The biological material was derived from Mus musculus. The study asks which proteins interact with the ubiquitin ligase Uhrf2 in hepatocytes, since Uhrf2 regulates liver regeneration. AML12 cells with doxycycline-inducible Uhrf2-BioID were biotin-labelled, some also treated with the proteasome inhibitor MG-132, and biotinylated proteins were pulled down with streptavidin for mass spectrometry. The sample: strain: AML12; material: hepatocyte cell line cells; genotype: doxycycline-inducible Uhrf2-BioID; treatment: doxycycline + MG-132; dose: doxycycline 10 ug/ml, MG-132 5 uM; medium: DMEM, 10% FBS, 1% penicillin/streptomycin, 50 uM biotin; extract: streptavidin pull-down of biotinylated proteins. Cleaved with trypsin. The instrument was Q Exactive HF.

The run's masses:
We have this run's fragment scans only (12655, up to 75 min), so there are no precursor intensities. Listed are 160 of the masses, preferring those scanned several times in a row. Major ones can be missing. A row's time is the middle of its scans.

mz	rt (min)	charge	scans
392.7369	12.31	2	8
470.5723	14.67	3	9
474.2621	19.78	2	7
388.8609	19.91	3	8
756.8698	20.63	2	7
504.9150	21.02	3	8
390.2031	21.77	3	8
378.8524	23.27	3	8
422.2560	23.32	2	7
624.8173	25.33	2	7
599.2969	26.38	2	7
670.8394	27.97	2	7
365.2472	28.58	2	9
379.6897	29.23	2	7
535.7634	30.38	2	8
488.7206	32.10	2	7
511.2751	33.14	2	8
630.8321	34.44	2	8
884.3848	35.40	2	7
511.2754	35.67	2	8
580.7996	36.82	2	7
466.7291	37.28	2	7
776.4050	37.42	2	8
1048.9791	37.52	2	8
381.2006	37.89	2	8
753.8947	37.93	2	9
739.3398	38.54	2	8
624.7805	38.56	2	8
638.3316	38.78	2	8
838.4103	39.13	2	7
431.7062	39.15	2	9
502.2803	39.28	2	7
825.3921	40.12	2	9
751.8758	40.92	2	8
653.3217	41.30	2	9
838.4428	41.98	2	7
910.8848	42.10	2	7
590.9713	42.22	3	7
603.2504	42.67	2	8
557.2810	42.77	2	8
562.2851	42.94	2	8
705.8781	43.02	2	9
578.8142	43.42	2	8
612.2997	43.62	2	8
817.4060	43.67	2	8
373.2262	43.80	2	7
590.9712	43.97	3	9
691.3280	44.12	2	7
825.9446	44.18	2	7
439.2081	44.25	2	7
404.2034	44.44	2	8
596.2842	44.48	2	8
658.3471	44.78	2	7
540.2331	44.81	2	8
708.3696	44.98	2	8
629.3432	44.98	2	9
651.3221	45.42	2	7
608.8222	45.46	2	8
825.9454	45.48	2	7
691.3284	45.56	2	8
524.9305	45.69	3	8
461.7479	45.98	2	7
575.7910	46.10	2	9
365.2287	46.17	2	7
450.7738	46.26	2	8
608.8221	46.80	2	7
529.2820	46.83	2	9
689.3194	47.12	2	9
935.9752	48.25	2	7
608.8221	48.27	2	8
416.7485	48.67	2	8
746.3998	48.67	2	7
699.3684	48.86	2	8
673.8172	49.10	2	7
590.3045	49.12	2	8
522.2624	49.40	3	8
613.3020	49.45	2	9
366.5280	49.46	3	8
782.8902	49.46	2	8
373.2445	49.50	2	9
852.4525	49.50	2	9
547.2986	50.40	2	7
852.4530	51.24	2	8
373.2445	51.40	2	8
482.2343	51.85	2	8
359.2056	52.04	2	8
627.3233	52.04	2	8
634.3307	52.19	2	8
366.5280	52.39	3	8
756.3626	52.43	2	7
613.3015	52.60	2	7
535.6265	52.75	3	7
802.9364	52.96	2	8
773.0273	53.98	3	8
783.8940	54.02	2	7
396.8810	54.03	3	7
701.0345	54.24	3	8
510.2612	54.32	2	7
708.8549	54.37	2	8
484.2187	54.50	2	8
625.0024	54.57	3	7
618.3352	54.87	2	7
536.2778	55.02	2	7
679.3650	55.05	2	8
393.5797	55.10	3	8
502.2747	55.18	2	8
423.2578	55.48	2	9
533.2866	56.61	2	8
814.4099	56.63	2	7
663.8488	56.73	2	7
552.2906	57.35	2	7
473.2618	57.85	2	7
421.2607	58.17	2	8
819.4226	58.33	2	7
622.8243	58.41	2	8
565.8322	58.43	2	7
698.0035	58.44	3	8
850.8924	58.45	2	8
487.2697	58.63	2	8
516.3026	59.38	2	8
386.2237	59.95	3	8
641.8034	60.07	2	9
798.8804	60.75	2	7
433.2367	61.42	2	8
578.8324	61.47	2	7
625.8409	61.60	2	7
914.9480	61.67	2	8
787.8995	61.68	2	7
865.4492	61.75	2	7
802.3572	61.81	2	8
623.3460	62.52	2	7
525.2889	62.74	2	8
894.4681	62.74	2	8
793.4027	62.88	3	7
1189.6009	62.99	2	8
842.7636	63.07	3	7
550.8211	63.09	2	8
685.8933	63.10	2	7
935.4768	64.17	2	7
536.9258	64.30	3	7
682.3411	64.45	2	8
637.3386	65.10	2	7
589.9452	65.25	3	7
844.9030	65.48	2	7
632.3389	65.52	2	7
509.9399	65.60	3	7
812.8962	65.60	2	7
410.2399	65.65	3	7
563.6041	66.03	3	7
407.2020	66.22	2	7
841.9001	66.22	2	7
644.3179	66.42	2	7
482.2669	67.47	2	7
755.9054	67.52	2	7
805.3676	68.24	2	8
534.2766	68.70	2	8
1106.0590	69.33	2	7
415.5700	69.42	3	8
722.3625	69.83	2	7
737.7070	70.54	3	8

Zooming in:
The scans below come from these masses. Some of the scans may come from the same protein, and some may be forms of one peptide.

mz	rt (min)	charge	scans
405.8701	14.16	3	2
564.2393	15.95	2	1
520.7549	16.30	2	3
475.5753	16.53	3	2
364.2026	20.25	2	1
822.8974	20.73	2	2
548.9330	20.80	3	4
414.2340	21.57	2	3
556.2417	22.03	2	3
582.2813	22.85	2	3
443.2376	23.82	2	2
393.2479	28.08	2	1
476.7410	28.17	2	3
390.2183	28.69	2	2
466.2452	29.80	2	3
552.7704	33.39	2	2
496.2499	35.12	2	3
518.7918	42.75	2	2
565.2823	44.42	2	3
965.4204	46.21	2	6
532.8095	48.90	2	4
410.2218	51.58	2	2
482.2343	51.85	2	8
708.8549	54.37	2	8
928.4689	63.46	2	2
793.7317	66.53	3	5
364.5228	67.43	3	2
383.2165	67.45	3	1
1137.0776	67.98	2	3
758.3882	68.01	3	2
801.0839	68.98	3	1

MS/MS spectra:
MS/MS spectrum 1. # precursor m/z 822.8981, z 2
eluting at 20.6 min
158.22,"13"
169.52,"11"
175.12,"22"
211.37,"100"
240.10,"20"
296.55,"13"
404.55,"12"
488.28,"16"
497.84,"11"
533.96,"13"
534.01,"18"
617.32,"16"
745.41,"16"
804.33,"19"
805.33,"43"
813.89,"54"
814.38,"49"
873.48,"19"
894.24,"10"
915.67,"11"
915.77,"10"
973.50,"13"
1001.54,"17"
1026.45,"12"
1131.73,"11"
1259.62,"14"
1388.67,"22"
Ions assigned: 175.12 is y(1) +R; 488.28 is y(4) +ELA; 617.32 is y(5) +E; 745.41 is y(6) +K; 873.48 is y(7) +Q; 1001.54 is y(8) +Q; 1259.62 is y(10) +EE; 1388.67 is y(11) +E; 240.10 is b(2)-17; 813.89 is prec-18^2; 814.38 is prec-17^2
Call: QQEEEQQKEELAR [99%]
Source protein: Targeting protein for Xklp2 (Tpx2, A2APB8)

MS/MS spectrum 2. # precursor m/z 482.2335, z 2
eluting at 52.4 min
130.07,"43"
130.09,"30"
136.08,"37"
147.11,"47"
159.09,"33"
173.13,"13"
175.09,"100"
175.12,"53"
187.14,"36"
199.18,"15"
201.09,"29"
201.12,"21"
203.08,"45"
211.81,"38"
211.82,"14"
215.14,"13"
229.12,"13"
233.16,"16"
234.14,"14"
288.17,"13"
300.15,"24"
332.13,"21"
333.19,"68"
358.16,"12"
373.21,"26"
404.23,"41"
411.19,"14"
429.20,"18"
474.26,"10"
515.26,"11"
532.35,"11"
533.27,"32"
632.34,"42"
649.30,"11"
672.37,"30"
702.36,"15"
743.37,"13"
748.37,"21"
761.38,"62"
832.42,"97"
Ions assigned: 147.11 is y(1) +K; 333.19 is y(2) +W; 404.23 is y(3) +A; 533.27 is y(4) +E; 632.34 is y(5) +V; 761.38 is y(6) +E; 832.42 is y(7) +A; 203.08 is b(2) +MA; 332.13 is b(3) +E; 130.09 is y(1)-17; 515.26 is y(4)-18; 743.37 is y(6)-18; 175.09 is a(2); 201.09 is int(AE); 201.12 is int(EV-28); 229.12 is int(EV); 300.15 is int(AEV); 358.16 is int(EVE); 429.20 is int(AEVE); 159.09 is immonium W
Call: MAEVEAWK [99%]
Source protein: Targeting protein for Xklp2 (Tpx2, A2APB8)

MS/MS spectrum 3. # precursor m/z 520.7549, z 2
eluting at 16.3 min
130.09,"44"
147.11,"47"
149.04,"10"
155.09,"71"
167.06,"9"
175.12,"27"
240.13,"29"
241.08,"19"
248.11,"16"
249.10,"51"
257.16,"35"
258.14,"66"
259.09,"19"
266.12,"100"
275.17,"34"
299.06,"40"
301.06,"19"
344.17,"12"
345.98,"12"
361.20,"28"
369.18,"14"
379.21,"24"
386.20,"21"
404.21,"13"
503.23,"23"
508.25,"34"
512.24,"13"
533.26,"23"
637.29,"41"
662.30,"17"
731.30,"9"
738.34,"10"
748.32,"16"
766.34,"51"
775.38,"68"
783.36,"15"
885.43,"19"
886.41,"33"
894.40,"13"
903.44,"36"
Ions assigned: 147.11 is y(1) +K; 275.17 is y(2) +Q; 404.21 is y(3) +E; 533.26 is y(4) +E; 662.30 is y(5) +E; 775.38 is y(6) +L; 903.44 is y(7) +Q; 266.12 is b(2) +HQ; 379.21 is b(3) +L; 508.25 is b(4) +E; 637.29 is b(5) +E; 766.34 is b(6) +E; 894.40 is b(7) +Q; 130.09 is y(1)-17; 257.16 is y(2)-18; 258.14 is y(2)-17; 386.20 is y(3)-18; 885.43 is y(7)-18; 886.41 is y(7)-17; 248.11 is b(2)-18; 249.10 is b(2)-17; 361.20 is b(3)-18; 748.32 is b(6)-18; 738.34 is a(6); 512.24 is prec-17^2; 241.08 is int(EE-18); 259.09 is int(EE)
Call: HQLEEEQK [99%]
Source protein: Targeting protein for Xklp2 (Tpx2, A2APB8)

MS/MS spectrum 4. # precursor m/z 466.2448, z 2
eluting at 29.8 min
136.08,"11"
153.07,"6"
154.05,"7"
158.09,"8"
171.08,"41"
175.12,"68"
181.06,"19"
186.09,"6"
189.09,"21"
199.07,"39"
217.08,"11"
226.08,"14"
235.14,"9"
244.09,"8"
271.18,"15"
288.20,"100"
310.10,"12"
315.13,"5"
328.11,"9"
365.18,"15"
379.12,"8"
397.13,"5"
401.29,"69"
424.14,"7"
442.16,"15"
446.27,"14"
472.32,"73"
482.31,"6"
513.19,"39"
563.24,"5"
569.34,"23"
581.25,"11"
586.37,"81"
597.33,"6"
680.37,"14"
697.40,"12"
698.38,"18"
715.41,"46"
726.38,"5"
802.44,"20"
Ions assigned: 175.12 is y(1) +R; 288.20 is y(2) +I; 401.29 is y(3) +I; 472.32 is y(4) +A; 586.37 is y(5) +N; 715.41 is y(6) +E; 802.44 is y(7) +S; 217.08 is b(2) +ES; 158.09 is y(1)-17; 271.18 is y(2)-17; 569.34 is y(5)-17; 697.40 is y(6)-18; 698.38 is y(6)-17; 199.07 is b(2)-18; 328.11 is b(3)-18; 442.16 is b(4)-18; 513.19 is b(5)-18; 189.09 is a(2); 186.09 is int(NA); 226.08 is int(EN-18); 244.09 is int(EN); 315.13 is int(ENA)
Call: ESENAIIR [99%]
Source protein: Swi5-dependent recombination DNA repair protein 1 homolog (Sfr1, Q8BP27)

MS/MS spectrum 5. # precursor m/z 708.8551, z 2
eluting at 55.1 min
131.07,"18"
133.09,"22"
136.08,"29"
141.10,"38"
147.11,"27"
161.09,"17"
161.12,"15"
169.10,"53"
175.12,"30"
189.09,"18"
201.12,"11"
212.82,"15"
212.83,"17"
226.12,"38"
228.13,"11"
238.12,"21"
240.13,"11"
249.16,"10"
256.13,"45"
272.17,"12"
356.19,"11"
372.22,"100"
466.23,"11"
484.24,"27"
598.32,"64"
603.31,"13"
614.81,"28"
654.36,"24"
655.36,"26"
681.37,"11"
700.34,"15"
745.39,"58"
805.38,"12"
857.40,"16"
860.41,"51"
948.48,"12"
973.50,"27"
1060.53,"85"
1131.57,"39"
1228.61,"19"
Ions assigned: 147.11 is y(1) +K; 372.22 is y(3) +PQ; 598.32 is y(5) +PE; 745.39 is y(6) +F; 860.41 is y(7) +D; 973.50 is y(8) +L; 1060.53 is y(9) +S; 1131.57 is y(10) +A; 1228.61 is y(11) +P; 614.81 is y(11)^2; 189.09 is b(2) +TS; 484.24 is y(4)-17; 161.09 is a(2); 700.34 is prec-17^2; 141.10 is int(PA-28); 169.10 is int(PA); 201.12 is int(SL); 226.12 is int(PQ); 238.12 is int(SPA-18); 256.13 is int(SPA)
Call: TSPASLDFPEPQK [99%]
Source protein: Chromosome alignment-maintaining phosphoprotein 1 (Champ1, Q8K327)

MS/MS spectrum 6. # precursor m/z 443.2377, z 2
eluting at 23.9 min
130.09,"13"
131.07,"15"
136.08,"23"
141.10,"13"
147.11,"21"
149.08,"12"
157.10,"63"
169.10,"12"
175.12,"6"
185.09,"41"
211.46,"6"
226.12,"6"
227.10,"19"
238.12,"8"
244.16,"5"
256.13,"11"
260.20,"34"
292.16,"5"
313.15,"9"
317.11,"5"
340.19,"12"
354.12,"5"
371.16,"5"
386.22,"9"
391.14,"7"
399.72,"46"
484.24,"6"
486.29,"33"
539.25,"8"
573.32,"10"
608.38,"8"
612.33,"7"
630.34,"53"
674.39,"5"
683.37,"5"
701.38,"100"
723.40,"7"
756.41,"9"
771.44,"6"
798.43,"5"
Ions assigned: 147.11 is y(1) +K; 260.20 is y(2) +L; 486.29 is y(4) +PE; 573.32 is y(5) +S; 630.34 is y(6) +G; 701.38 is y(7) +A; 798.43 is y(8) +P; 399.72 is y(8)^2; 185.09 is b(2) +SP; 256.13 is b(3) +A; 313.15 is b(4) +G; 130.09 is y(1)-17; 612.33 is y(6)-18; 683.37 is y(7)-18; 238.12 is b(3)-18; 157.10 is a(2); 141.10 is int(PA-28); 169.10 is int(PA); 226.12 is int(PAG); 227.10 is int(PE); 340.19 is int(PEL); 371.16 is int(GSPE); 539.25 is int(PAGSPE)
Call: SPAGSPELK [99%]
Source protein: Chromosome alignment-maintaining phosphoprotein 1 (Champ1, Q8K327)

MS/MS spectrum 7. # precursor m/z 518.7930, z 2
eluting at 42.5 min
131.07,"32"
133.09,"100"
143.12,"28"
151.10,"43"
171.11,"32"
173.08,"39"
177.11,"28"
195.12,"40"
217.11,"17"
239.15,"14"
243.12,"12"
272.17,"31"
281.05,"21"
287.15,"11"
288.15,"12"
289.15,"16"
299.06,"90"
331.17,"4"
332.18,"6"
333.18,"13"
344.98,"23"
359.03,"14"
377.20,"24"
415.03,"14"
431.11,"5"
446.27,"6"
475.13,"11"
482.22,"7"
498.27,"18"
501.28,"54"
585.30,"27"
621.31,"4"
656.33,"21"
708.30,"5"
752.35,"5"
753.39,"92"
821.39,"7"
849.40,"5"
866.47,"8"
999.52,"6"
Ions assigned: 272.17 is y(2) +PR; 498.27 is y(4) +PE; 585.30 is y(5) +S; 656.33 is y(6) +A; 753.39 is y(7) +P; 377.20 is y(7)^2; 866.47 is y(8) +L; 171.11 is b(2) +AV; 143.12 is a(2); 482.22 is int(PASPE)
Call: AVLPASPEPR [99%]
Source protein: Chromosome alignment-maintaining phosphoprotein 1 (Champ1, Q8K327)

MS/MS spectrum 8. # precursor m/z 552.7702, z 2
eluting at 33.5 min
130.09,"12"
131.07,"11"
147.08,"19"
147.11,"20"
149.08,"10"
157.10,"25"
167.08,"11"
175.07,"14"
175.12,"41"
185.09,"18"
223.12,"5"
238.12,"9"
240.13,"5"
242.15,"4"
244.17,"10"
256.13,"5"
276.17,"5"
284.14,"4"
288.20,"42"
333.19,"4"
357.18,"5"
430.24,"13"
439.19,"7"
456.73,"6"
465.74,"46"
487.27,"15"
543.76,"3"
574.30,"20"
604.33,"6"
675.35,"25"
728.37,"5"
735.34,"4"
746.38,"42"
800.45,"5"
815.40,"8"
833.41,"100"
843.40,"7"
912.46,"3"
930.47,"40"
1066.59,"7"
Ions assigned: 147.11 is y(1) +K; 333.19 is y(2) +W; 430.24 is y(3) +P; 487.27 is y(4) +G; 574.30 is y(5) +S; 675.35 is y(6) +T; 746.38 is y(7) +A; 833.41 is y(8) +S; 930.47 is y(9) +P; 465.74 is y(9)^2; 175.07 is b(2) +SS; 130.09 is y(1)-17; 728.37 is y(7)-18; 815.40 is y(8)-18; 912.46 is y(9)-18; 456.73 is y(9)-18^2; 147.08 is a(2); 543.76 is prec-18^2; 157.10 is int(SP-28); 167.08 is int(SP-18); 185.09 is int(SP); 238.12 is int(PSA-18); 256.13 is int(PSA); 284.14 is int(PW); 357.18 is int(PSAT)
Call: SSPSATSGPWK [99%]
Source protein: Chromosome alignment-maintaining phosphoprotein 1 (Champ1, Q8K327)

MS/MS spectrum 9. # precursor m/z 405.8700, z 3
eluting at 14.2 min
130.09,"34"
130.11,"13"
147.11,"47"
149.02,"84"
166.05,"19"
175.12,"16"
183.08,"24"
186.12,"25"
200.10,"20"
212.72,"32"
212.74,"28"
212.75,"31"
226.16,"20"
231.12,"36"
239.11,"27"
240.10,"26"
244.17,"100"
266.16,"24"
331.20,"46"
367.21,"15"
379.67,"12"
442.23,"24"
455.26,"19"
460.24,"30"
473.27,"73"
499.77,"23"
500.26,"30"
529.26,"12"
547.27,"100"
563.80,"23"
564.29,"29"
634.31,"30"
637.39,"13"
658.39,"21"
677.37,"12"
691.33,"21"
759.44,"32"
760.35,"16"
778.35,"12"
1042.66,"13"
Ions assigned: 147.11 is y(1) +K; 244.17 is y(2) +P; 331.20 is y(3) +S; 460.24 is y(4) +E; 547.27 is y(5) +S; 634.31 is y(6) +S; 691.33 is y(7) +G; 778.35 is y(8) +S; 266.16 is b(2) +KH; 367.21 is b(3) +T; 130.09 is y(1)-17; 226.16 is y(2)-18; 442.23 is y(4)-18; 529.26 is y(5)-18; 760.35 is y(8)-18; 564.29 is b(6)-18; 239.11 is int(HT)
Call: KHTASGSSESPK [99%]
Source protein: Chromosome alignment-maintaining phosphoprotein 1 (Champ1, Q8K327)

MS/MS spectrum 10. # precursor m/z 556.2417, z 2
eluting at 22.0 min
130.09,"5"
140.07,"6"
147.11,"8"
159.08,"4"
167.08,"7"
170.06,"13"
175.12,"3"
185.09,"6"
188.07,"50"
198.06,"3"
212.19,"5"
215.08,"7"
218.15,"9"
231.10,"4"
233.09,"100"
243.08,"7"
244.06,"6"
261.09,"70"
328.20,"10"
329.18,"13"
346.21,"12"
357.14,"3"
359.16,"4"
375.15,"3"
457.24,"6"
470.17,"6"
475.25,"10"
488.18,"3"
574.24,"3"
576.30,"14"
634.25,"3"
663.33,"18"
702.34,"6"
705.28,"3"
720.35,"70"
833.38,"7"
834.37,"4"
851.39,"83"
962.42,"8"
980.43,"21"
Ions assigned: 147.11 is y(1) +K; 218.15 is y(2) +A; 346.21 is y(3) +Q; 475.25 is y(4) +E; 576.30 is y(5) +T; 663.33 is y(6) +S; 720.35 is y(7) +G; 851.39 is y(8) +M; 980.43 is y(9) +E; 261.09 is b(2) +ME; 130.09 is y(1)-17; 328.20 is y(3)-18; 329.18 is y(3)-17; 457.24 is y(4)-18; 702.34 is y(7)-18; 833.38 is y(8)-18; 834.37 is y(8)-17; 962.42 is y(9)-18; 243.08 is b(2)-18; 233.09 is a(2); 231.10 is int(TE); 359.16 is int(TEQ); 375.15 is int(GSTE)
Call: MEMGSTEQAK [99%]
Source protein: Chromosome alignment-maintaining phosphoprotein 1 (Champ1, Q8K327)

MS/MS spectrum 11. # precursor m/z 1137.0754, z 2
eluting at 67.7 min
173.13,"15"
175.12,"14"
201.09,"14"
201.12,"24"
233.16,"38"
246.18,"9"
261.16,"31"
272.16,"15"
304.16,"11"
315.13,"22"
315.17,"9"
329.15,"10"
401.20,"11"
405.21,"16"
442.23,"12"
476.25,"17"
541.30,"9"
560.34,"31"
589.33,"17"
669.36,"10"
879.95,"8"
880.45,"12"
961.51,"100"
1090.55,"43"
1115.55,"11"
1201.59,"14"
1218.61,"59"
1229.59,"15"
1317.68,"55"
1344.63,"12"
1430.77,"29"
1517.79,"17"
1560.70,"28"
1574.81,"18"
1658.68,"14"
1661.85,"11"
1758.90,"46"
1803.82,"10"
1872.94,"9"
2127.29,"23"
Ions assigned: 175.12 is y(1) +R; 304.16 is y(2) +E; 405.21 is y(3) +T; 476.25 is y(4) +A; 589.33 is y(5) +L; 961.51 is y(8) +PFQ; 1090.55 is y(9) +E; 1218.61 is y(10) +Q; 1317.68 is y(11) +V; 1430.77 is y(12) +L; 1517.79 is y(13) +S; 1574.81 is y(14) +G; 1661.85 is y(15) +S; 1758.90 is y(16) +P; 879.95 is y(16)^2; 1872.94 is y(17) +N; 201.12 is b(2) +SL; 272.16 is b(3) +A; 401.20 is b(4) +E; 1201.59 is y(10)-17; 173.13 is a(2); 201.09 is int(AE); 315.13 is int(AEN); 329.15 is int(PSGS); 442.23 is int(PSGSL); 541.30 is int(PSGSLV); 880.45 is y(16)^2 iso1
Call: SLAENPSGSLVQEPFQLATER [99%]
Source protein: Targeting protein for Xklp2 (Tpx2, A2APB8)

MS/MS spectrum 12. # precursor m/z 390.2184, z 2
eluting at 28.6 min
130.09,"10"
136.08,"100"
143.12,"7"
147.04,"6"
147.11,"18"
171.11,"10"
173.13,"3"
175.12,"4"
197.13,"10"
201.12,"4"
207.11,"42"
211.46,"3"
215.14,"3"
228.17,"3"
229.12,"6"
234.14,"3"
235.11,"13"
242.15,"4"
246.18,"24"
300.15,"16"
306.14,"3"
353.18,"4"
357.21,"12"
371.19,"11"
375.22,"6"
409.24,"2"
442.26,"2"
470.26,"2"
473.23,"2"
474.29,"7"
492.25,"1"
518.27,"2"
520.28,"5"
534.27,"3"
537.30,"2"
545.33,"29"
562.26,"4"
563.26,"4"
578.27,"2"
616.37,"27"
Ions assigned: 147.11 is y(1) +K; 246.18 is y(2) +V; 375.22 is y(3) +E; 474.29 is y(4) +V; 545.33 is y(5) +A; 616.37 is y(6) +A; 235.11 is b(2) +YA; 306.14 is b(3) +A; 130.09 is y(1)-17; 228.17 is y(2)-18; 357.21 is y(3)-18; 207.11 is a(2); 143.12 is int(AV-28); 171.11 is int(AV); 201.12 is int(VE-28); 229.12 is int(VE); 242.15 is int(AAV); 300.15 is int(AVE); 371.19 is int(AAVE); 136.08 is immonium Y
Call: YAAVEVK [99%]
Source protein: Targeting protein for Xklp2 (Tpx2, A2APB8)

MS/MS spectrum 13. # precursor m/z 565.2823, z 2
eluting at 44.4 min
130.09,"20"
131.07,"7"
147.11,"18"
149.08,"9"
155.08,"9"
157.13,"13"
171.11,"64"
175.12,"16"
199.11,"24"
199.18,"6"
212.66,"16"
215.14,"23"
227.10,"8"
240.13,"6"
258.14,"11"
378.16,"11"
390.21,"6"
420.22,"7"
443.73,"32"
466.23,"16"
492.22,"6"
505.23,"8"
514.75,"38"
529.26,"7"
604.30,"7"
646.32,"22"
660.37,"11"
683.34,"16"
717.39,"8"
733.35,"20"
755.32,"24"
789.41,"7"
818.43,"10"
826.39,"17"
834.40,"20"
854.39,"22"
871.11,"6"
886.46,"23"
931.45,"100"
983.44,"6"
Ions assigned: 147.11 is y(1) +K; 420.22 is y(3) +SW; 646.32 is y(5) +PE; 733.35 is y(6) +S; 834.40 is y(7) +T; 931.45 is y(8) +P; 466.23 is y(8)^2; 514.75 is y(9)^2 +P; 199.11 is b(2) +TP; 983.44 is b(9); 130.09 is y(1)-17; 171.11 is a(2); 227.10 is int(PE)
Call: TPPTSPESWK [99%]
Source protein: Chromosome alignment-maintaining phosphoprotein 1 (Champ1, Q8K327)

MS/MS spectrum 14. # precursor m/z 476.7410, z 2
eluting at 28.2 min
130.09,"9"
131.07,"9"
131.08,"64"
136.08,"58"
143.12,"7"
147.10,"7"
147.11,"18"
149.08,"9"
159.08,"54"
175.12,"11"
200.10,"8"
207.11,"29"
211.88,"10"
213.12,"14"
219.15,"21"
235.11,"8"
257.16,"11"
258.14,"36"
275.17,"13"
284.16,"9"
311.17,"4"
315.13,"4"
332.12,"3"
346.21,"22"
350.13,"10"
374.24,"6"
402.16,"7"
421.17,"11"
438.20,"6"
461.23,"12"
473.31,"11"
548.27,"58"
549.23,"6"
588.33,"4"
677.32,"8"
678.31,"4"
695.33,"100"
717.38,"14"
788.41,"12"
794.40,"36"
Ions assigned: 147.11 is y(1) +K; 275.17 is y(2) +Q; 346.21 is y(3) +A; 461.23 is y(4) +D; 548.27 is y(5) +S; 695.33 is y(6) +F; 794.40 is y(7) +V; 159.08 is b(2) +SA; 258.14 is b(3) +V; 678.31 is b(7); 130.09 is y(1)-17; 257.16 is y(2)-18; 677.32 is y(6)-18; 131.08 is a(2); 200.10 is int(AQ); 207.11 is int(FS-28); 235.11 is int(FS); 315.13 is int(DAQ); 332.12 is int(FSD-18); 350.13 is int(FSD); 402.16 is int(SDAQ); 421.17 is int(FSDA)
Call: SAVFSDAQK [99%]
Source protein: Chromosome alignment-maintaining phosphoprotein 1 (Champ1, Q8K327)

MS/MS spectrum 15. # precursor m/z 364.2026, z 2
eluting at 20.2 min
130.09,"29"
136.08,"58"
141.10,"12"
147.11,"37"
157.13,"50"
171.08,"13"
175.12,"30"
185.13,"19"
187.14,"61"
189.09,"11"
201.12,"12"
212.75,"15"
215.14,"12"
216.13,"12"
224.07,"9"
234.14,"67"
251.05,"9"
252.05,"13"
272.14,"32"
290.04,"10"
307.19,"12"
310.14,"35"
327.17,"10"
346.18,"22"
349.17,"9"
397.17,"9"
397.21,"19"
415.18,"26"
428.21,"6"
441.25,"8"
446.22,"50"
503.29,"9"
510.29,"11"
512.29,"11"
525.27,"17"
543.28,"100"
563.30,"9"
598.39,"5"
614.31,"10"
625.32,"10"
Ions assigned: 147.11 is y(1) +K; 234.14 is y(2) +S; 349.17 is y(3) +D; 446.22 is y(4) +P; 543.28 is y(5) +P; 272.14 is y(5)^2; 614.31 is y(6) +A; 185.13 is b(2) +IA; 130.09 is y(1)-17; 216.13 is y(2)-18; 428.21 is y(4)-18; 525.27 is y(5)-18; 157.13 is a(2); 310.14 is int(PPD); 397.17 is int(PPDS)
Call: IAPPDSK [99%]
Source protein: Nuclear envelope pore membrane protein POM 121 (Pom121, Q8K3Z9)

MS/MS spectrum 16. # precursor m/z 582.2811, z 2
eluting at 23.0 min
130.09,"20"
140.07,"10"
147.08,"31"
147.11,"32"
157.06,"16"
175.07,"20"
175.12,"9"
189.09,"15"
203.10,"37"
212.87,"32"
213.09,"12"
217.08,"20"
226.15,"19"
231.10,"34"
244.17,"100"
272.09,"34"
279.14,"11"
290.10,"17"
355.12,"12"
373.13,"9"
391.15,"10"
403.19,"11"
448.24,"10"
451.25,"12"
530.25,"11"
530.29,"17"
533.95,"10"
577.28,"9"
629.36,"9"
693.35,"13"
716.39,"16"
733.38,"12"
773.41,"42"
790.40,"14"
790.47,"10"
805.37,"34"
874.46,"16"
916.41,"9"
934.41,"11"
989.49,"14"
Ions assigned: 147.11 is y(1) +K; 244.17 is y(2) +P; 629.36 is y(6); 716.39 is y(7) +S; 773.41 is y(8) +G; 874.46 is y(9) +T; 989.49 is y(10) +D; 175.07 is b(2) +SS; 290.10 is b(3) +D; 391.15 is b(4) +T; 130.09 is y(1)-17; 226.15 is y(2)-18; 530.25 is y(11)-17^2; 157.06 is b(2)-18; 272.09 is b(3)-18; 373.13 is b(4)-18; 147.08 is a(2); 189.09 is int(DT-28); 217.08 is int(DT)
Call: SSDTGSSNALPK [99%]
Source protein: Swi5-dependent recombination DNA repair protein 1 homolog (Sfr1, Q8BP27)
Probable co-eluting peptide: TEEPMETEAK/2 at m/z 582.76, with 231.10 is b(2); 448.24 is y(4); 577.28 is y(5); 805.37 is y(7); 934.41 is y(8)

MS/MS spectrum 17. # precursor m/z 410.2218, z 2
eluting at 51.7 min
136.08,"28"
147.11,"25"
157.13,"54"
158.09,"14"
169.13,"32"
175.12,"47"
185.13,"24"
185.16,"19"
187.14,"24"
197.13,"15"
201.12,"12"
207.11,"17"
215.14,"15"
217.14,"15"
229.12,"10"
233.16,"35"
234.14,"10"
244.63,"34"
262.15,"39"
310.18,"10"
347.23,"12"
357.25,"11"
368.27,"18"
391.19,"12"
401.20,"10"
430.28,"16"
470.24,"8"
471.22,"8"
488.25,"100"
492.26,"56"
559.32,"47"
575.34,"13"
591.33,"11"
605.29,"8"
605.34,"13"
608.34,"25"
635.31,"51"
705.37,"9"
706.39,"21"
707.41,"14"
Ions assigned: 175.12 is y(1) +R; 262.15 is y(2) +S; 391.19 is y(3) +E; 488.25 is y(4) +P; 244.63 is y(4)^2; 635.31 is y(5) +F; 185.13 is b(2) +AL; 158.09 is y(1)-17; 471.22 is y(4)-17; 157.13 is a(2)
Call: ALFPESR [99%]
Source protein: Chromosome alignment-maintaining phosphoprotein 1 (Champ1, Q8K327)

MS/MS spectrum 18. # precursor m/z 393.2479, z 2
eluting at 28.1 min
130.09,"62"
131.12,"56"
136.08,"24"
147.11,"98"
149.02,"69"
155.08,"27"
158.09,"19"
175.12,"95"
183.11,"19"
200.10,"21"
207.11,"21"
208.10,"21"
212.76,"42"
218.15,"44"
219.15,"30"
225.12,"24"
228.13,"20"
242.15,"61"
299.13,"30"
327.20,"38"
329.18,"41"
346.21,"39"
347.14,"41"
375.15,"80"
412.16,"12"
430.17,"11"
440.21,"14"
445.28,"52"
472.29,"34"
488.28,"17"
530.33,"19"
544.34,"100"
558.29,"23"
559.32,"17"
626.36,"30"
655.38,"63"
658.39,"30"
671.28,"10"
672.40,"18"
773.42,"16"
Ions assigned: 147.11 is y(1) +K; 218.15 is y(2) +A; 346.21 is y(3) +Q; 445.28 is y(4) +V; 544.34 is y(5) +V; 672.40 is y(6) +Q; 242.15 is b(2) +LQ; 130.09 is y(1)-17; 329.18 is y(3)-17; 655.38 is y(6)-17; 225.12 is b(2)-17; 200.10 is int(QA); 228.13 is int(QV); 327.20 is int(QVV)
Call: LQVVQAK [99%]
Source protein: KAT8 regulatory NSL complex subunit 1 (Kansl1, Q80TG1)

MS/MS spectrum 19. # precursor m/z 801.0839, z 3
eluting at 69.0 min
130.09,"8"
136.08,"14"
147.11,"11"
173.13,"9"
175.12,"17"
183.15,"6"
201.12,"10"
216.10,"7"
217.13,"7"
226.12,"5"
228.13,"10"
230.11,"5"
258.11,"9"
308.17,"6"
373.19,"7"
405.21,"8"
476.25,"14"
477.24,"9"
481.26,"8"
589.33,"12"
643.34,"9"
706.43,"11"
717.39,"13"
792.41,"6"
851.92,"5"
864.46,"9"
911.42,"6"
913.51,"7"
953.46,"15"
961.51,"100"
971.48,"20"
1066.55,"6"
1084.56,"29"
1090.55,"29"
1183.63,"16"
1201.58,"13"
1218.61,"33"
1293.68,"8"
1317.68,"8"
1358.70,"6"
Relative to scan 11, the neutral mass is about 128.09 Da heavier. Recurring here: that scan's y(1), y(3), y(4), y(5), y(8), y(9), y(10) and y(11).
Ions assigned: 175.12 is y(1) +R; 405.21 is y(3) +TE; 476.25 is y(4) +A; 589.33 is y(5) +L; 717.39 is y(6) +Q; 864.46 is y(7) +F; 961.51 is y(8) +P; 481.26 is y(8)^2; 1090.55 is y(9) +E; 1218.61 is y(10) +Q; 1317.68 is y(11) +V; 643.34 is b(6); 971.48 is b(10); 1084.56 is b(11) +L; 1183.63 is b(12) +V; 230.11 is y(4)-17^2; 1201.58 is y(10)-17; 953.46 is b(10)-18; 477.24 is b(10)-18^2; 1066.55 is b(11)-18; 1293.68 is b(13)-18; 173.13 is int(SL-28); 201.12 is int(SL); 228.13 is int(VQ); 258.11 is int(QE); 373.19 is int(PFQ)
Call: KSLAENPSGSLVQEPFQLATER [99%]
Source protein: Targeting protein for Xklp2 (Tpx2, A2APB8)

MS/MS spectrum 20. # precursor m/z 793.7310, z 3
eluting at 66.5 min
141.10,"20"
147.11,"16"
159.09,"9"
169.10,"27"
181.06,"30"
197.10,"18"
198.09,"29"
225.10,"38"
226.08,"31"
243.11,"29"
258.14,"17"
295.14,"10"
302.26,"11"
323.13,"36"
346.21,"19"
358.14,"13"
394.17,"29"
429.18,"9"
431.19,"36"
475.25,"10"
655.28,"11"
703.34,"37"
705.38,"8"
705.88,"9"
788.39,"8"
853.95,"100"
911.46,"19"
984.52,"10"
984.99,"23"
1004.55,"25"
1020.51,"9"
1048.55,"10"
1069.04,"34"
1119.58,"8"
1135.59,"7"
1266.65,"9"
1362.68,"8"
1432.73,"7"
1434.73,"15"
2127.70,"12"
Ions assigned: 147.11 is y(1) +K; 346.21 is y(3) +AQ; 475.25 is y(4) +E; 703.34 is y(6) +PM; 984.52 is y(9) +PAL; 705.38 is y(13)^2; 853.95 is y(16)^2 +PAE; 911.46 is y(17)^2 +D; 984.99 is y(18)^2 +F; 1020.51 is y(19)^2 +A; 1069.04 is y(20)^2 +P; 243.11 is b(2) +QN; 258.14 is y(2)-17; 225.10 is b(2)-18; 226.08 is b(2)-17; 323.13 is b(3)-17; 394.17 is b(4)-17; 655.28 is b(6)-18; 141.10 is int(PA-28); 169.10 is int(PA); 358.14 is int(PME); 429.18 is int(PMEA); 431.19 is int(PAFD); 705.88 is y(13)^2 iso1
Call: QNPAFDPAEARPTPALPMEAQK [99%]
Source protein: Chromosome alignment-maintaining phosphoprotein 1 (Champ1, Q8K327)

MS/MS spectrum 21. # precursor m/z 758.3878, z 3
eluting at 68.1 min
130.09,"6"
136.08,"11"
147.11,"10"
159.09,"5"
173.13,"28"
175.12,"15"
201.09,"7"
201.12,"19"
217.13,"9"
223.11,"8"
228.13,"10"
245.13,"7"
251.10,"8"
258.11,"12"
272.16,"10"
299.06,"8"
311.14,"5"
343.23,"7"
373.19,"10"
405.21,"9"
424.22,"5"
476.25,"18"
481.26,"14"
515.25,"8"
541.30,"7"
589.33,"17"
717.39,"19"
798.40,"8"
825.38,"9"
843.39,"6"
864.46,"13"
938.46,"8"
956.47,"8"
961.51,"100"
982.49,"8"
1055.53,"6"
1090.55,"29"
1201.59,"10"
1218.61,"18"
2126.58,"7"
The same neutral mass as scan 11, at another charge and at about the same time. The peaks in common include that scan's b(3), y(1), y(3), y(4), y(5), y(8), y(9) and y(10).
Ions assigned: 175.12 is y(1) +R; 405.21 is y(3) +TE; 476.25 is y(4) +A; 589.33 is y(5) +L; 717.39 is y(6) +Q; 864.46 is y(7) +F; 961.51 is y(8) +P; 481.26 is y(8)^2; 1090.55 is y(9) +E; 1218.61 is y(10) +Q; 201.12 is b(2) +SL; 272.16 is b(3) +A; 515.25 is b(5) +EN; 843.39 is b(9); 956.47 is b(10) +L; 1055.53 is b(11) +V; 424.22 is y(7)-17^2; 1201.59 is y(10)-17; 825.38 is b(9)-18; 938.46 is b(10)-18; 173.13 is a(2); 201.09 is int(AE); 217.13 is int(PF-28); 228.13 is int(VQ); 245.13 is int(PF); 258.11 is int(QE); 373.19 is int(PFQ); 541.30 is int(PSGSLV)
Call: SLAENPSGSLVQEPFQLATER [99%]
Source protein: Targeting protein for Xklp2 (Tpx2, A2APB8)

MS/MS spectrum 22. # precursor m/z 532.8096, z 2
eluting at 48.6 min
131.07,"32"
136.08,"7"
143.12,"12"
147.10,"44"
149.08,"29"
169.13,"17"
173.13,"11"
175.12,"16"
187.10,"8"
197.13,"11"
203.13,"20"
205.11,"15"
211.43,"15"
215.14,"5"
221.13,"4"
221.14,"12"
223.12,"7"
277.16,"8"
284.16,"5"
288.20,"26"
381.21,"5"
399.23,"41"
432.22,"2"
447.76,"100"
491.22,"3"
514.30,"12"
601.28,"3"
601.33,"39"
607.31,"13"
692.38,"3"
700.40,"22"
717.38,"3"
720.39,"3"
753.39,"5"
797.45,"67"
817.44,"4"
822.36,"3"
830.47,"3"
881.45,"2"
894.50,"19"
Ions assigned: 175.12 is y(1) +R; 288.20 is y(2) +L; 514.30 is y(4) +PE; 601.33 is y(5) +S; 700.40 is y(6) +V; 797.45 is y(7) +P; 399.23 is y(7)^2; 894.50 is y(8) +P; 447.76 is y(8)^2; 143.12 is a(2); 169.13 is int(VP-28); 197.13 is int(VP); 284.16 is int(PVS); 381.21 is int(PPVS); 607.31 is int(PPVSPE)
Call: AVPPVSPELR [99%]
Source protein: Chromosome alignment-maintaining phosphoprotein 1 (Champ1, Q8K327)

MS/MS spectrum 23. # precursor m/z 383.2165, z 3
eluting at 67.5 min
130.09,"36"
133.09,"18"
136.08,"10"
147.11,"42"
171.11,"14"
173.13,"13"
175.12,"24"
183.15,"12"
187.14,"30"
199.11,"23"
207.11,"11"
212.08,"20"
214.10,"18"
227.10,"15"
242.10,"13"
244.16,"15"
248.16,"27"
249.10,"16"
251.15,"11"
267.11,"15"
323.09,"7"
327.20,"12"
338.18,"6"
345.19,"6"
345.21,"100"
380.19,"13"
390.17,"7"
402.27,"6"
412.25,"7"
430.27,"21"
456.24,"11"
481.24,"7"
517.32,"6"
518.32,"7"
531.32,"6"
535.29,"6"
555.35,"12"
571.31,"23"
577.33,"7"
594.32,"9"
Ions assigned: 147.11 is y(1) +K; 248.16 is y(2) +T; 345.21 is y(3) +P; 571.31 is y(5) +PE; 430.27 is b(4); 577.33 is b(5) +F; 130.09 is y(1)-17; 327.20 is y(3)-18; 456.24 is y(4)-18; 199.11 is b(2)-17; 412.25 is b(4)-18; 402.27 is a(4); 227.10 is int(PE)
Call: KSTLFPEPTK [99%]
Source protein: Chromosome alignment-maintaining phosphoprotein 1 (Champ1, Q8K327)

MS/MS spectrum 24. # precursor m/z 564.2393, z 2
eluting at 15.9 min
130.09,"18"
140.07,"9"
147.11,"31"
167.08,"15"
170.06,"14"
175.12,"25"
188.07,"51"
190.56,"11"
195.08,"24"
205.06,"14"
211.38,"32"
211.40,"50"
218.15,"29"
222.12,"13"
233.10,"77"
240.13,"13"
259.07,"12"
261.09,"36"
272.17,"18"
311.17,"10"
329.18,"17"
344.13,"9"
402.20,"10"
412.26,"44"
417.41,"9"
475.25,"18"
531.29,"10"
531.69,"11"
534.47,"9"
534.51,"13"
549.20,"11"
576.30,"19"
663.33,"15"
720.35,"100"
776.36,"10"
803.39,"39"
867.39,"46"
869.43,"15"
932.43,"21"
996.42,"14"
Compared with scan 10, the neutral mass is about 16.00 Da heavier. Shared peaks include that scan's b(2), y(1), y(2), y(4), y(5), y(6) and y(7). Shifted by that mass: that scan's y(8) to 867.39, y(9) to 996.42.
Ions assigned: 147.11 is y(1) +K; 218.15 is y(2) +A; 475.25 is y(4) +EQ; 576.30 is y(5) +T; 663.33 is y(6) +S; 720.35 is y(7) +G; 867.39 is y(8) +M[Oxidation]; 996.42 is y(9) +E; 261.09 is b(2) +ME; 130.09 is y(1)-17; 329.18 is y(3)-17; 803.39 is y(8)-64; 932.43 is y(9)-64; 344.13 is b(3)-64; 233.10 is a(2); 205.06 is int(M[Oxidation]G)
Call: MEM[Oxidation]GSTEQAK [99%]
Source protein: Chromosome alignment-maintaining phosphoprotein 1 (Champ1, Q8K327)

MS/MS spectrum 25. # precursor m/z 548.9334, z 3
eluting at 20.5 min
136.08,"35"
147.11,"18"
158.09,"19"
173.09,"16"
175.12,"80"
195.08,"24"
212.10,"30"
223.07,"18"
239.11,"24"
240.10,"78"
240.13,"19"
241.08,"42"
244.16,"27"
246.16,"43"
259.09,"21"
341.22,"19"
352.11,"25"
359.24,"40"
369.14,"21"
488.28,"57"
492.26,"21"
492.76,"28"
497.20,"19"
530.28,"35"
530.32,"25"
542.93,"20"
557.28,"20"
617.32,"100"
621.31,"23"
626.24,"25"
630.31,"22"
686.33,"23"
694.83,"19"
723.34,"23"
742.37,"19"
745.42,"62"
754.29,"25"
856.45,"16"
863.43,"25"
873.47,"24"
Same neutral mass as scan 1, at another charge and at about the same time. Shared peaks include scan 1's y(1), y(4), y(5), y(6) and y(7).
Ions assigned: 175.12 is y(1) +R; 246.16 is y(2) +A; 359.24 is y(3) +L; 488.28 is y(4) +E; 617.32 is y(5) +E; 745.42 is y(6) +K; 873.47 is y(7) +Q; 630.31 is y(10)^2 +EEQ; 694.83 is y(11)^2 +E; 158.09 is y(1)-17; 856.45 is y(7)-17; 492.26 is y(8)-18^2; 492.76 is y(8)-17^2; 557.28 is y(9)-17^2; 621.31 is y(10)-18^2; 686.33 is y(11)-17^2; 239.11 is b(2)-18; 240.10 is b(2)-17; 369.14 is b(3)-17; 497.20 is b(4)-18; 626.24 is b(5)-18; 754.29 is b(6)-18; 542.93 is prec-18^3; 241.08 is int(EE-18); 259.09 is int(EE)
Call: QQEEEQQKEELAR [99%]
Source protein: Targeting protein for Xklp2 (Tpx2, A2APB8)

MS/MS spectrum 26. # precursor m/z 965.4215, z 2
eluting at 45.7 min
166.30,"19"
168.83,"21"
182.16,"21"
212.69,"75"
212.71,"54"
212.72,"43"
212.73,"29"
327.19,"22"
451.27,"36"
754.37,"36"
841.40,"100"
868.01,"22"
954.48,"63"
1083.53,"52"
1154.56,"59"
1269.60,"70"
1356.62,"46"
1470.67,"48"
Ions assigned: 451.27 is y(3) +YIR; 754.37 is y(6) +SSE; 841.40 is y(7) +S; 954.48 is y(8) +L; 1083.53 is y(9) +E; 1154.56 is y(10) +A; 1269.60 is y(11) +D; 1356.62 is y(12) +S; 1470.67 is y(13) +N
Call: DSQENSDAELSSSEYIR [99%]
Source protein: Chromosome alignment-maintaining phosphoprotein 1 (Champ1, Q8K327)

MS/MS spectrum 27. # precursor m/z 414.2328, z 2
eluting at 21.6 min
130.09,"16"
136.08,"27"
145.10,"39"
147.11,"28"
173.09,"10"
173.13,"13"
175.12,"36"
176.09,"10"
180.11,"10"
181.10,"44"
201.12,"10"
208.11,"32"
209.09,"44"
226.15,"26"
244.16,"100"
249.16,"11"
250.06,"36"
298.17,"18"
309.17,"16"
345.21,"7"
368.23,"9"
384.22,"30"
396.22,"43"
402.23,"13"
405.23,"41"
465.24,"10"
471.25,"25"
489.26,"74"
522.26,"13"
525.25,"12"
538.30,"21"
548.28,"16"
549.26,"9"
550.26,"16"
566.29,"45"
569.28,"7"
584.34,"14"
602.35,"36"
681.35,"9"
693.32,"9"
Ions assigned: 147.11 is y(1) +K; 244.16 is y(2) +P; 345.21 is y(3) +T; 402.23 is y(4) +G; 489.26 is y(5) +S; 602.35 is y(6) +L; 681.35 is b(7); 130.09 is y(1)-17; 226.15 is y(2)-18; 384.22 is y(4)-18; 471.25 is y(5)-18; 584.34 is y(6)-18; 208.11 is b(2)-18; 209.09 is b(2)-17; 465.24 is b(5)-18; 566.29 is b(6)-18; 405.23 is prec-18^2; 173.13 is int(LS-28); 201.12 is int(LS)
Call: QPLSGTPK [90%]
Source protein: Swi5-dependent recombination DNA repair protein 1 homolog (Sfr1, Q8BP27)

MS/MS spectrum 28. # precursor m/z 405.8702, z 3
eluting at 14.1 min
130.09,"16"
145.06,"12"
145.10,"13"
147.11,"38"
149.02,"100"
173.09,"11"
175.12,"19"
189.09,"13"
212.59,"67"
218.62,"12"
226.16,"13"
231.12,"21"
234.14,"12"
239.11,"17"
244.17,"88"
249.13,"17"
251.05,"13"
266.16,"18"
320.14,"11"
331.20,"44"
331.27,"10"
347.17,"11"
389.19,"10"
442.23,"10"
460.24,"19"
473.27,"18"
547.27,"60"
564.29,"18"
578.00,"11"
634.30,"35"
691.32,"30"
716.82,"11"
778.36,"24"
Same precursor as scan 9 and at about the same time. Recurring here: that scan's y(1), y(2), y(3), y(4), y(5), y(6), y(7) and y(8).
Ions assigned: 147.11 is y(1) +K; 244.17 is y(2) +P; 331.20 is y(3) +S; 460.24 is y(4) +E; 547.27 is y(5) +S; 634.30 is y(6) +S; 691.32 is y(7) +G; 778.36 is y(8) +S; 266.16 is b(2) +KH; 130.09 is y(1)-17; 226.16 is y(2)-18; 442.23 is y(4)-18; 249.13 is b(2)-17; 564.29 is b(6)-18; 145.06 is int(SG); 145.10 is int(TA-28); 173.09 is int(TA); 239.11 is int(HT)
Call: KHTASGSSESPK [99%]
Source protein: Chromosome alignment-maintaining phosphoprotein 1 (Champ1, Q8K327)

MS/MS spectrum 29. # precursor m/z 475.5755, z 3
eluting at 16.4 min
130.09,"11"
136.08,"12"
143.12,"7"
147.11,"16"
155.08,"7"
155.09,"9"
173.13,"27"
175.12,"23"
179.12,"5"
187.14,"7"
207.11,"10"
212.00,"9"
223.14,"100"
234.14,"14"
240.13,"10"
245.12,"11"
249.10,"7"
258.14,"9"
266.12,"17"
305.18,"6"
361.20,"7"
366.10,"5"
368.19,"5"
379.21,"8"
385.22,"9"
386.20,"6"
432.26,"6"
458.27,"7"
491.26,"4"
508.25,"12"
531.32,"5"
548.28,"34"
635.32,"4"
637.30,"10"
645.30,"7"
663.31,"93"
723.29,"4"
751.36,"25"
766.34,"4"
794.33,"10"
Compared with scan 3, the neutral mass is about 384.21 Da heavier. The peaks in common include scan 3's b(2), b(3), b(4), b(5), b(6) and y(1).
Ions assigned: 147.11 is y(1) +K; 531.32 is y(4) +KQQ; 266.12 is b(2) +HQ; 379.21 is b(3) +L; 508.25 is b(4) +E; 637.30 is b(5) +E; 766.34 is b(6) +E; 130.09 is y(1)-17; 258.14 is y(2)-17; 385.22 is y(3)-18; 386.20 is y(3)-17; 635.32 is y(10)-18^2; 249.10 is b(2)-17; 361.20 is b(3)-18
Call: HQLEEEQKQQK [99%]
Source protein: Targeting protein for Xklp2 (Tpx2, A2APB8)

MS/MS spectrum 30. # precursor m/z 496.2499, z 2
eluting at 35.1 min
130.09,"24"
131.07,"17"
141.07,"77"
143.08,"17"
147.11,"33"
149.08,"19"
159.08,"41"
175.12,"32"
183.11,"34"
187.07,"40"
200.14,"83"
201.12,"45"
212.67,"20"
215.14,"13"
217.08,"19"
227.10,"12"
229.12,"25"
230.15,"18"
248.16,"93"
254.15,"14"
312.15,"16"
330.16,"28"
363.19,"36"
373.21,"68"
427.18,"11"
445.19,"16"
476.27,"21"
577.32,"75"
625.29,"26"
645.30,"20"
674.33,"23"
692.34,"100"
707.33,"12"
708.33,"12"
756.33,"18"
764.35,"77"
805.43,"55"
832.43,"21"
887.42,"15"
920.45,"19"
Ions assigned: 147.11 is y(1) +K; 248.16 is y(2) +T; 363.19 is y(3) +D; 476.27 is y(4) +L; 577.32 is y(5) +T; 692.34 is y(6) +D; 805.43 is y(7) +L; 920.45 is y(8) +D; 187.07 is b(2) +AD; 130.09 is y(1)-17; 230.15 is y(2)-18; 674.33 is y(6)-18; 159.08 is a(2); 201.12 is int(DL-28); 215.14 is int(TL); 217.08 is int(DT); 229.12 is int(DL); 312.15 is int(LDT-18); 330.16 is int(LDT); 445.19 is int(DLDT)
Call: ADLDTLDTK [99%]
Source protein: Chromosome alignment-maintaining phosphoprotein 1 (Champ1, Q8K327)

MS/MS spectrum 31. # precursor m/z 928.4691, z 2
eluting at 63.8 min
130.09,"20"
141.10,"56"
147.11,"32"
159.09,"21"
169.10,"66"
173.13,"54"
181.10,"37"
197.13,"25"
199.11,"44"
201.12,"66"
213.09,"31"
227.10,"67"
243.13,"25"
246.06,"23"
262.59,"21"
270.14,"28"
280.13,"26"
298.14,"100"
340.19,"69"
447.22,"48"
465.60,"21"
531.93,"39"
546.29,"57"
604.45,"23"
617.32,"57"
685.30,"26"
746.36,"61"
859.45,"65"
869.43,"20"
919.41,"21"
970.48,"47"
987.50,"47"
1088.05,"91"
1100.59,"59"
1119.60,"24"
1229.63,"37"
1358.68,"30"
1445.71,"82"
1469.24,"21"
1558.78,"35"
Ions assigned: 147.11 is y(1) +K; 447.22 is y(4) +DNA; 546.29 is y(5) +V; 617.32 is y(6) +A; 746.36 is y(7) +E; 859.45 is y(8) +L; 987.50 is y(9) +Q; 1100.59 is y(10) +I; 1229.63 is y(11) +E; 1358.68 is y(12) +E; 1445.71 is y(13) +S; 1558.78 is y(14) +L; 169.10 is b(2) +AP; 298.14 is b(3) +E; 869.43 is b(8); 130.09 is y(1)-17; 201.12 is y(2)-17; 970.48 is y(9)-17; 280.13 is b(3)-18; 141.10 is a(2); 270.14 is a(3); 199.11 is int(PE-28); 227.10 is int(PE); 243.13 is int(EL); 340.19 is int(PEL); 685.30 is int(PELSEE)
Call: APELSEEIQLEAVDNAK [99%]
Source protein: Chromosome alignment-maintaining phosphoprotein 1 (Champ1, Q8K327)

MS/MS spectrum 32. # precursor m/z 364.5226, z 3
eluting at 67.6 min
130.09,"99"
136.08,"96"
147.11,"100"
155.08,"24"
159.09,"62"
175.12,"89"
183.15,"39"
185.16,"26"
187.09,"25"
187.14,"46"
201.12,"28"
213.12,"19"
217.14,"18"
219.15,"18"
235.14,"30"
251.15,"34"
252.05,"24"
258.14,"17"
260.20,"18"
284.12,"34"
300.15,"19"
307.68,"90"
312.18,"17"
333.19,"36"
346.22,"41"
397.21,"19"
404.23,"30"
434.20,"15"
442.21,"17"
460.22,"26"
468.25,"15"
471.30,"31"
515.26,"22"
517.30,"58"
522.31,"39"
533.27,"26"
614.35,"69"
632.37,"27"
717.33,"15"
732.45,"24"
Against scan 2, the neutral mass is about 128.09 Da heavier. Recurring here: that scan's y(1), y(2), y(3) and y(4). Moved by the same mass: that scan's b(3) to 460.22 (b(4) here).
Ions assigned: 147.11 is y(1) +K; 333.19 is y(2) +W; 404.23 is y(3) +A; 533.27 is y(4) +E; 460.22 is b(4); 130.09 is y(1)-17; 515.26 is y(4)-18; 442.21 is b(4)-18; 300.15 is int(AEV); 159.09 is immonium W
Call: KMAEVEAWK [99%]
Source protein: Targeting protein for Xklp2 (Tpx2, A2APB8)

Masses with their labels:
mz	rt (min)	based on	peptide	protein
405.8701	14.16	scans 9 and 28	KHTASGSSESPK	Champ1
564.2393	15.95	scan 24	MEM[Oxidation]GSTEQAK	Champ1
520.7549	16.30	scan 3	HQLEEEQK	Tpx2
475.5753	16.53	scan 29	HQLEEEQKQQK	Tpx2
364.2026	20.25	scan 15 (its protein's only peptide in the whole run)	IAPPDSK	Pom121 (rests on one peptide)
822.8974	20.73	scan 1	QQEEEQQKEELAR	Tpx2
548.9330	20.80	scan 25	QQEEEQQKEELAR	Tpx2
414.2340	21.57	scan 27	QPLSGTPK	Sfr1
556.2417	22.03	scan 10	MEMGSTEQAK	Champ1
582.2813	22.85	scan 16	SSDTGSSNALPK	Sfr1
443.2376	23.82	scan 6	SPAGSPELK	Champ1
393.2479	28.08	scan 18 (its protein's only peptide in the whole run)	LQVVQAK	Kansl1 (rests on one peptide)
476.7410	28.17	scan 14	SAVFSDAQK	Champ1
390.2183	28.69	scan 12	YAAVEVK	Tpx2
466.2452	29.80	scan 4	ESENAIIR	Sfr1
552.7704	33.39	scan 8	SSPSATSGPWK	Champ1
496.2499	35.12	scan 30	ADLDTLDTK	Champ1
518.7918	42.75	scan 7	AVLPASPEPR	Champ1
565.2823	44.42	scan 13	TPPTSPESWK	Champ1
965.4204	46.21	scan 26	DSQENSDAELSSSEYIR	Champ1
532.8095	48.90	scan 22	AVPPVSPELR	Champ1
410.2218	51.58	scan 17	ALFPESR	Champ1
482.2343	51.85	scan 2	MAEVEAWK	Tpx2
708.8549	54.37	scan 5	TSPASLDFPEPQK	Champ1
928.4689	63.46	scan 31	APELSEEIQLEAVDNAK	Champ1
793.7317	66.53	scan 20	QNPAFDPAEARPTPALPMEAQK	Champ1
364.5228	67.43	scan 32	KMAEVEAWK	Tpx2
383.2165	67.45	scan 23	KSTLFPEPTK	Champ1
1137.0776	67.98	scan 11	SLAENPSGSLVQEPFQLATER	Tpx2
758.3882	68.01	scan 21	SLAENPSGSLVQEPFQLATER	Tpx2
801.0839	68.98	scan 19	KSLAENPSGSLVQEPFQLATER	Tpx2

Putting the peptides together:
- Scans 1, 2, 3, 11, 12, 19, 21, 25, 29 and 32: 8 peptides of Targeting protein for Xklp2 (Tpx2, A2APB8). These scans cover residues 609-619, 644-665, 676-684, 693-705 and 720-726 of its 745 residues.
- Scans 4, 16 and 27: 3 peptides of Swi5-dependent recombination DNA repair protein 1 homolog (Sfr1, Q8BP27). These scans cover residues 124-131 and 203-222 of its 319 residues.
- Scans 5, 6, 7, 8, 9, 10, 13, 14, 17, 20, 22, 23, 24, 26, 28, 30 and 31: 15 peptides of Chromosome alignment-maintaining phosphoprotein 1 (Champ1, Q8K327). These scans cover residues 115-136, 315-325, 371-380, 400-409, 421-429, 447-459, 488-499, 517-536, 539-545, 556-581, 612-637 and 661-670 of its 802 residues.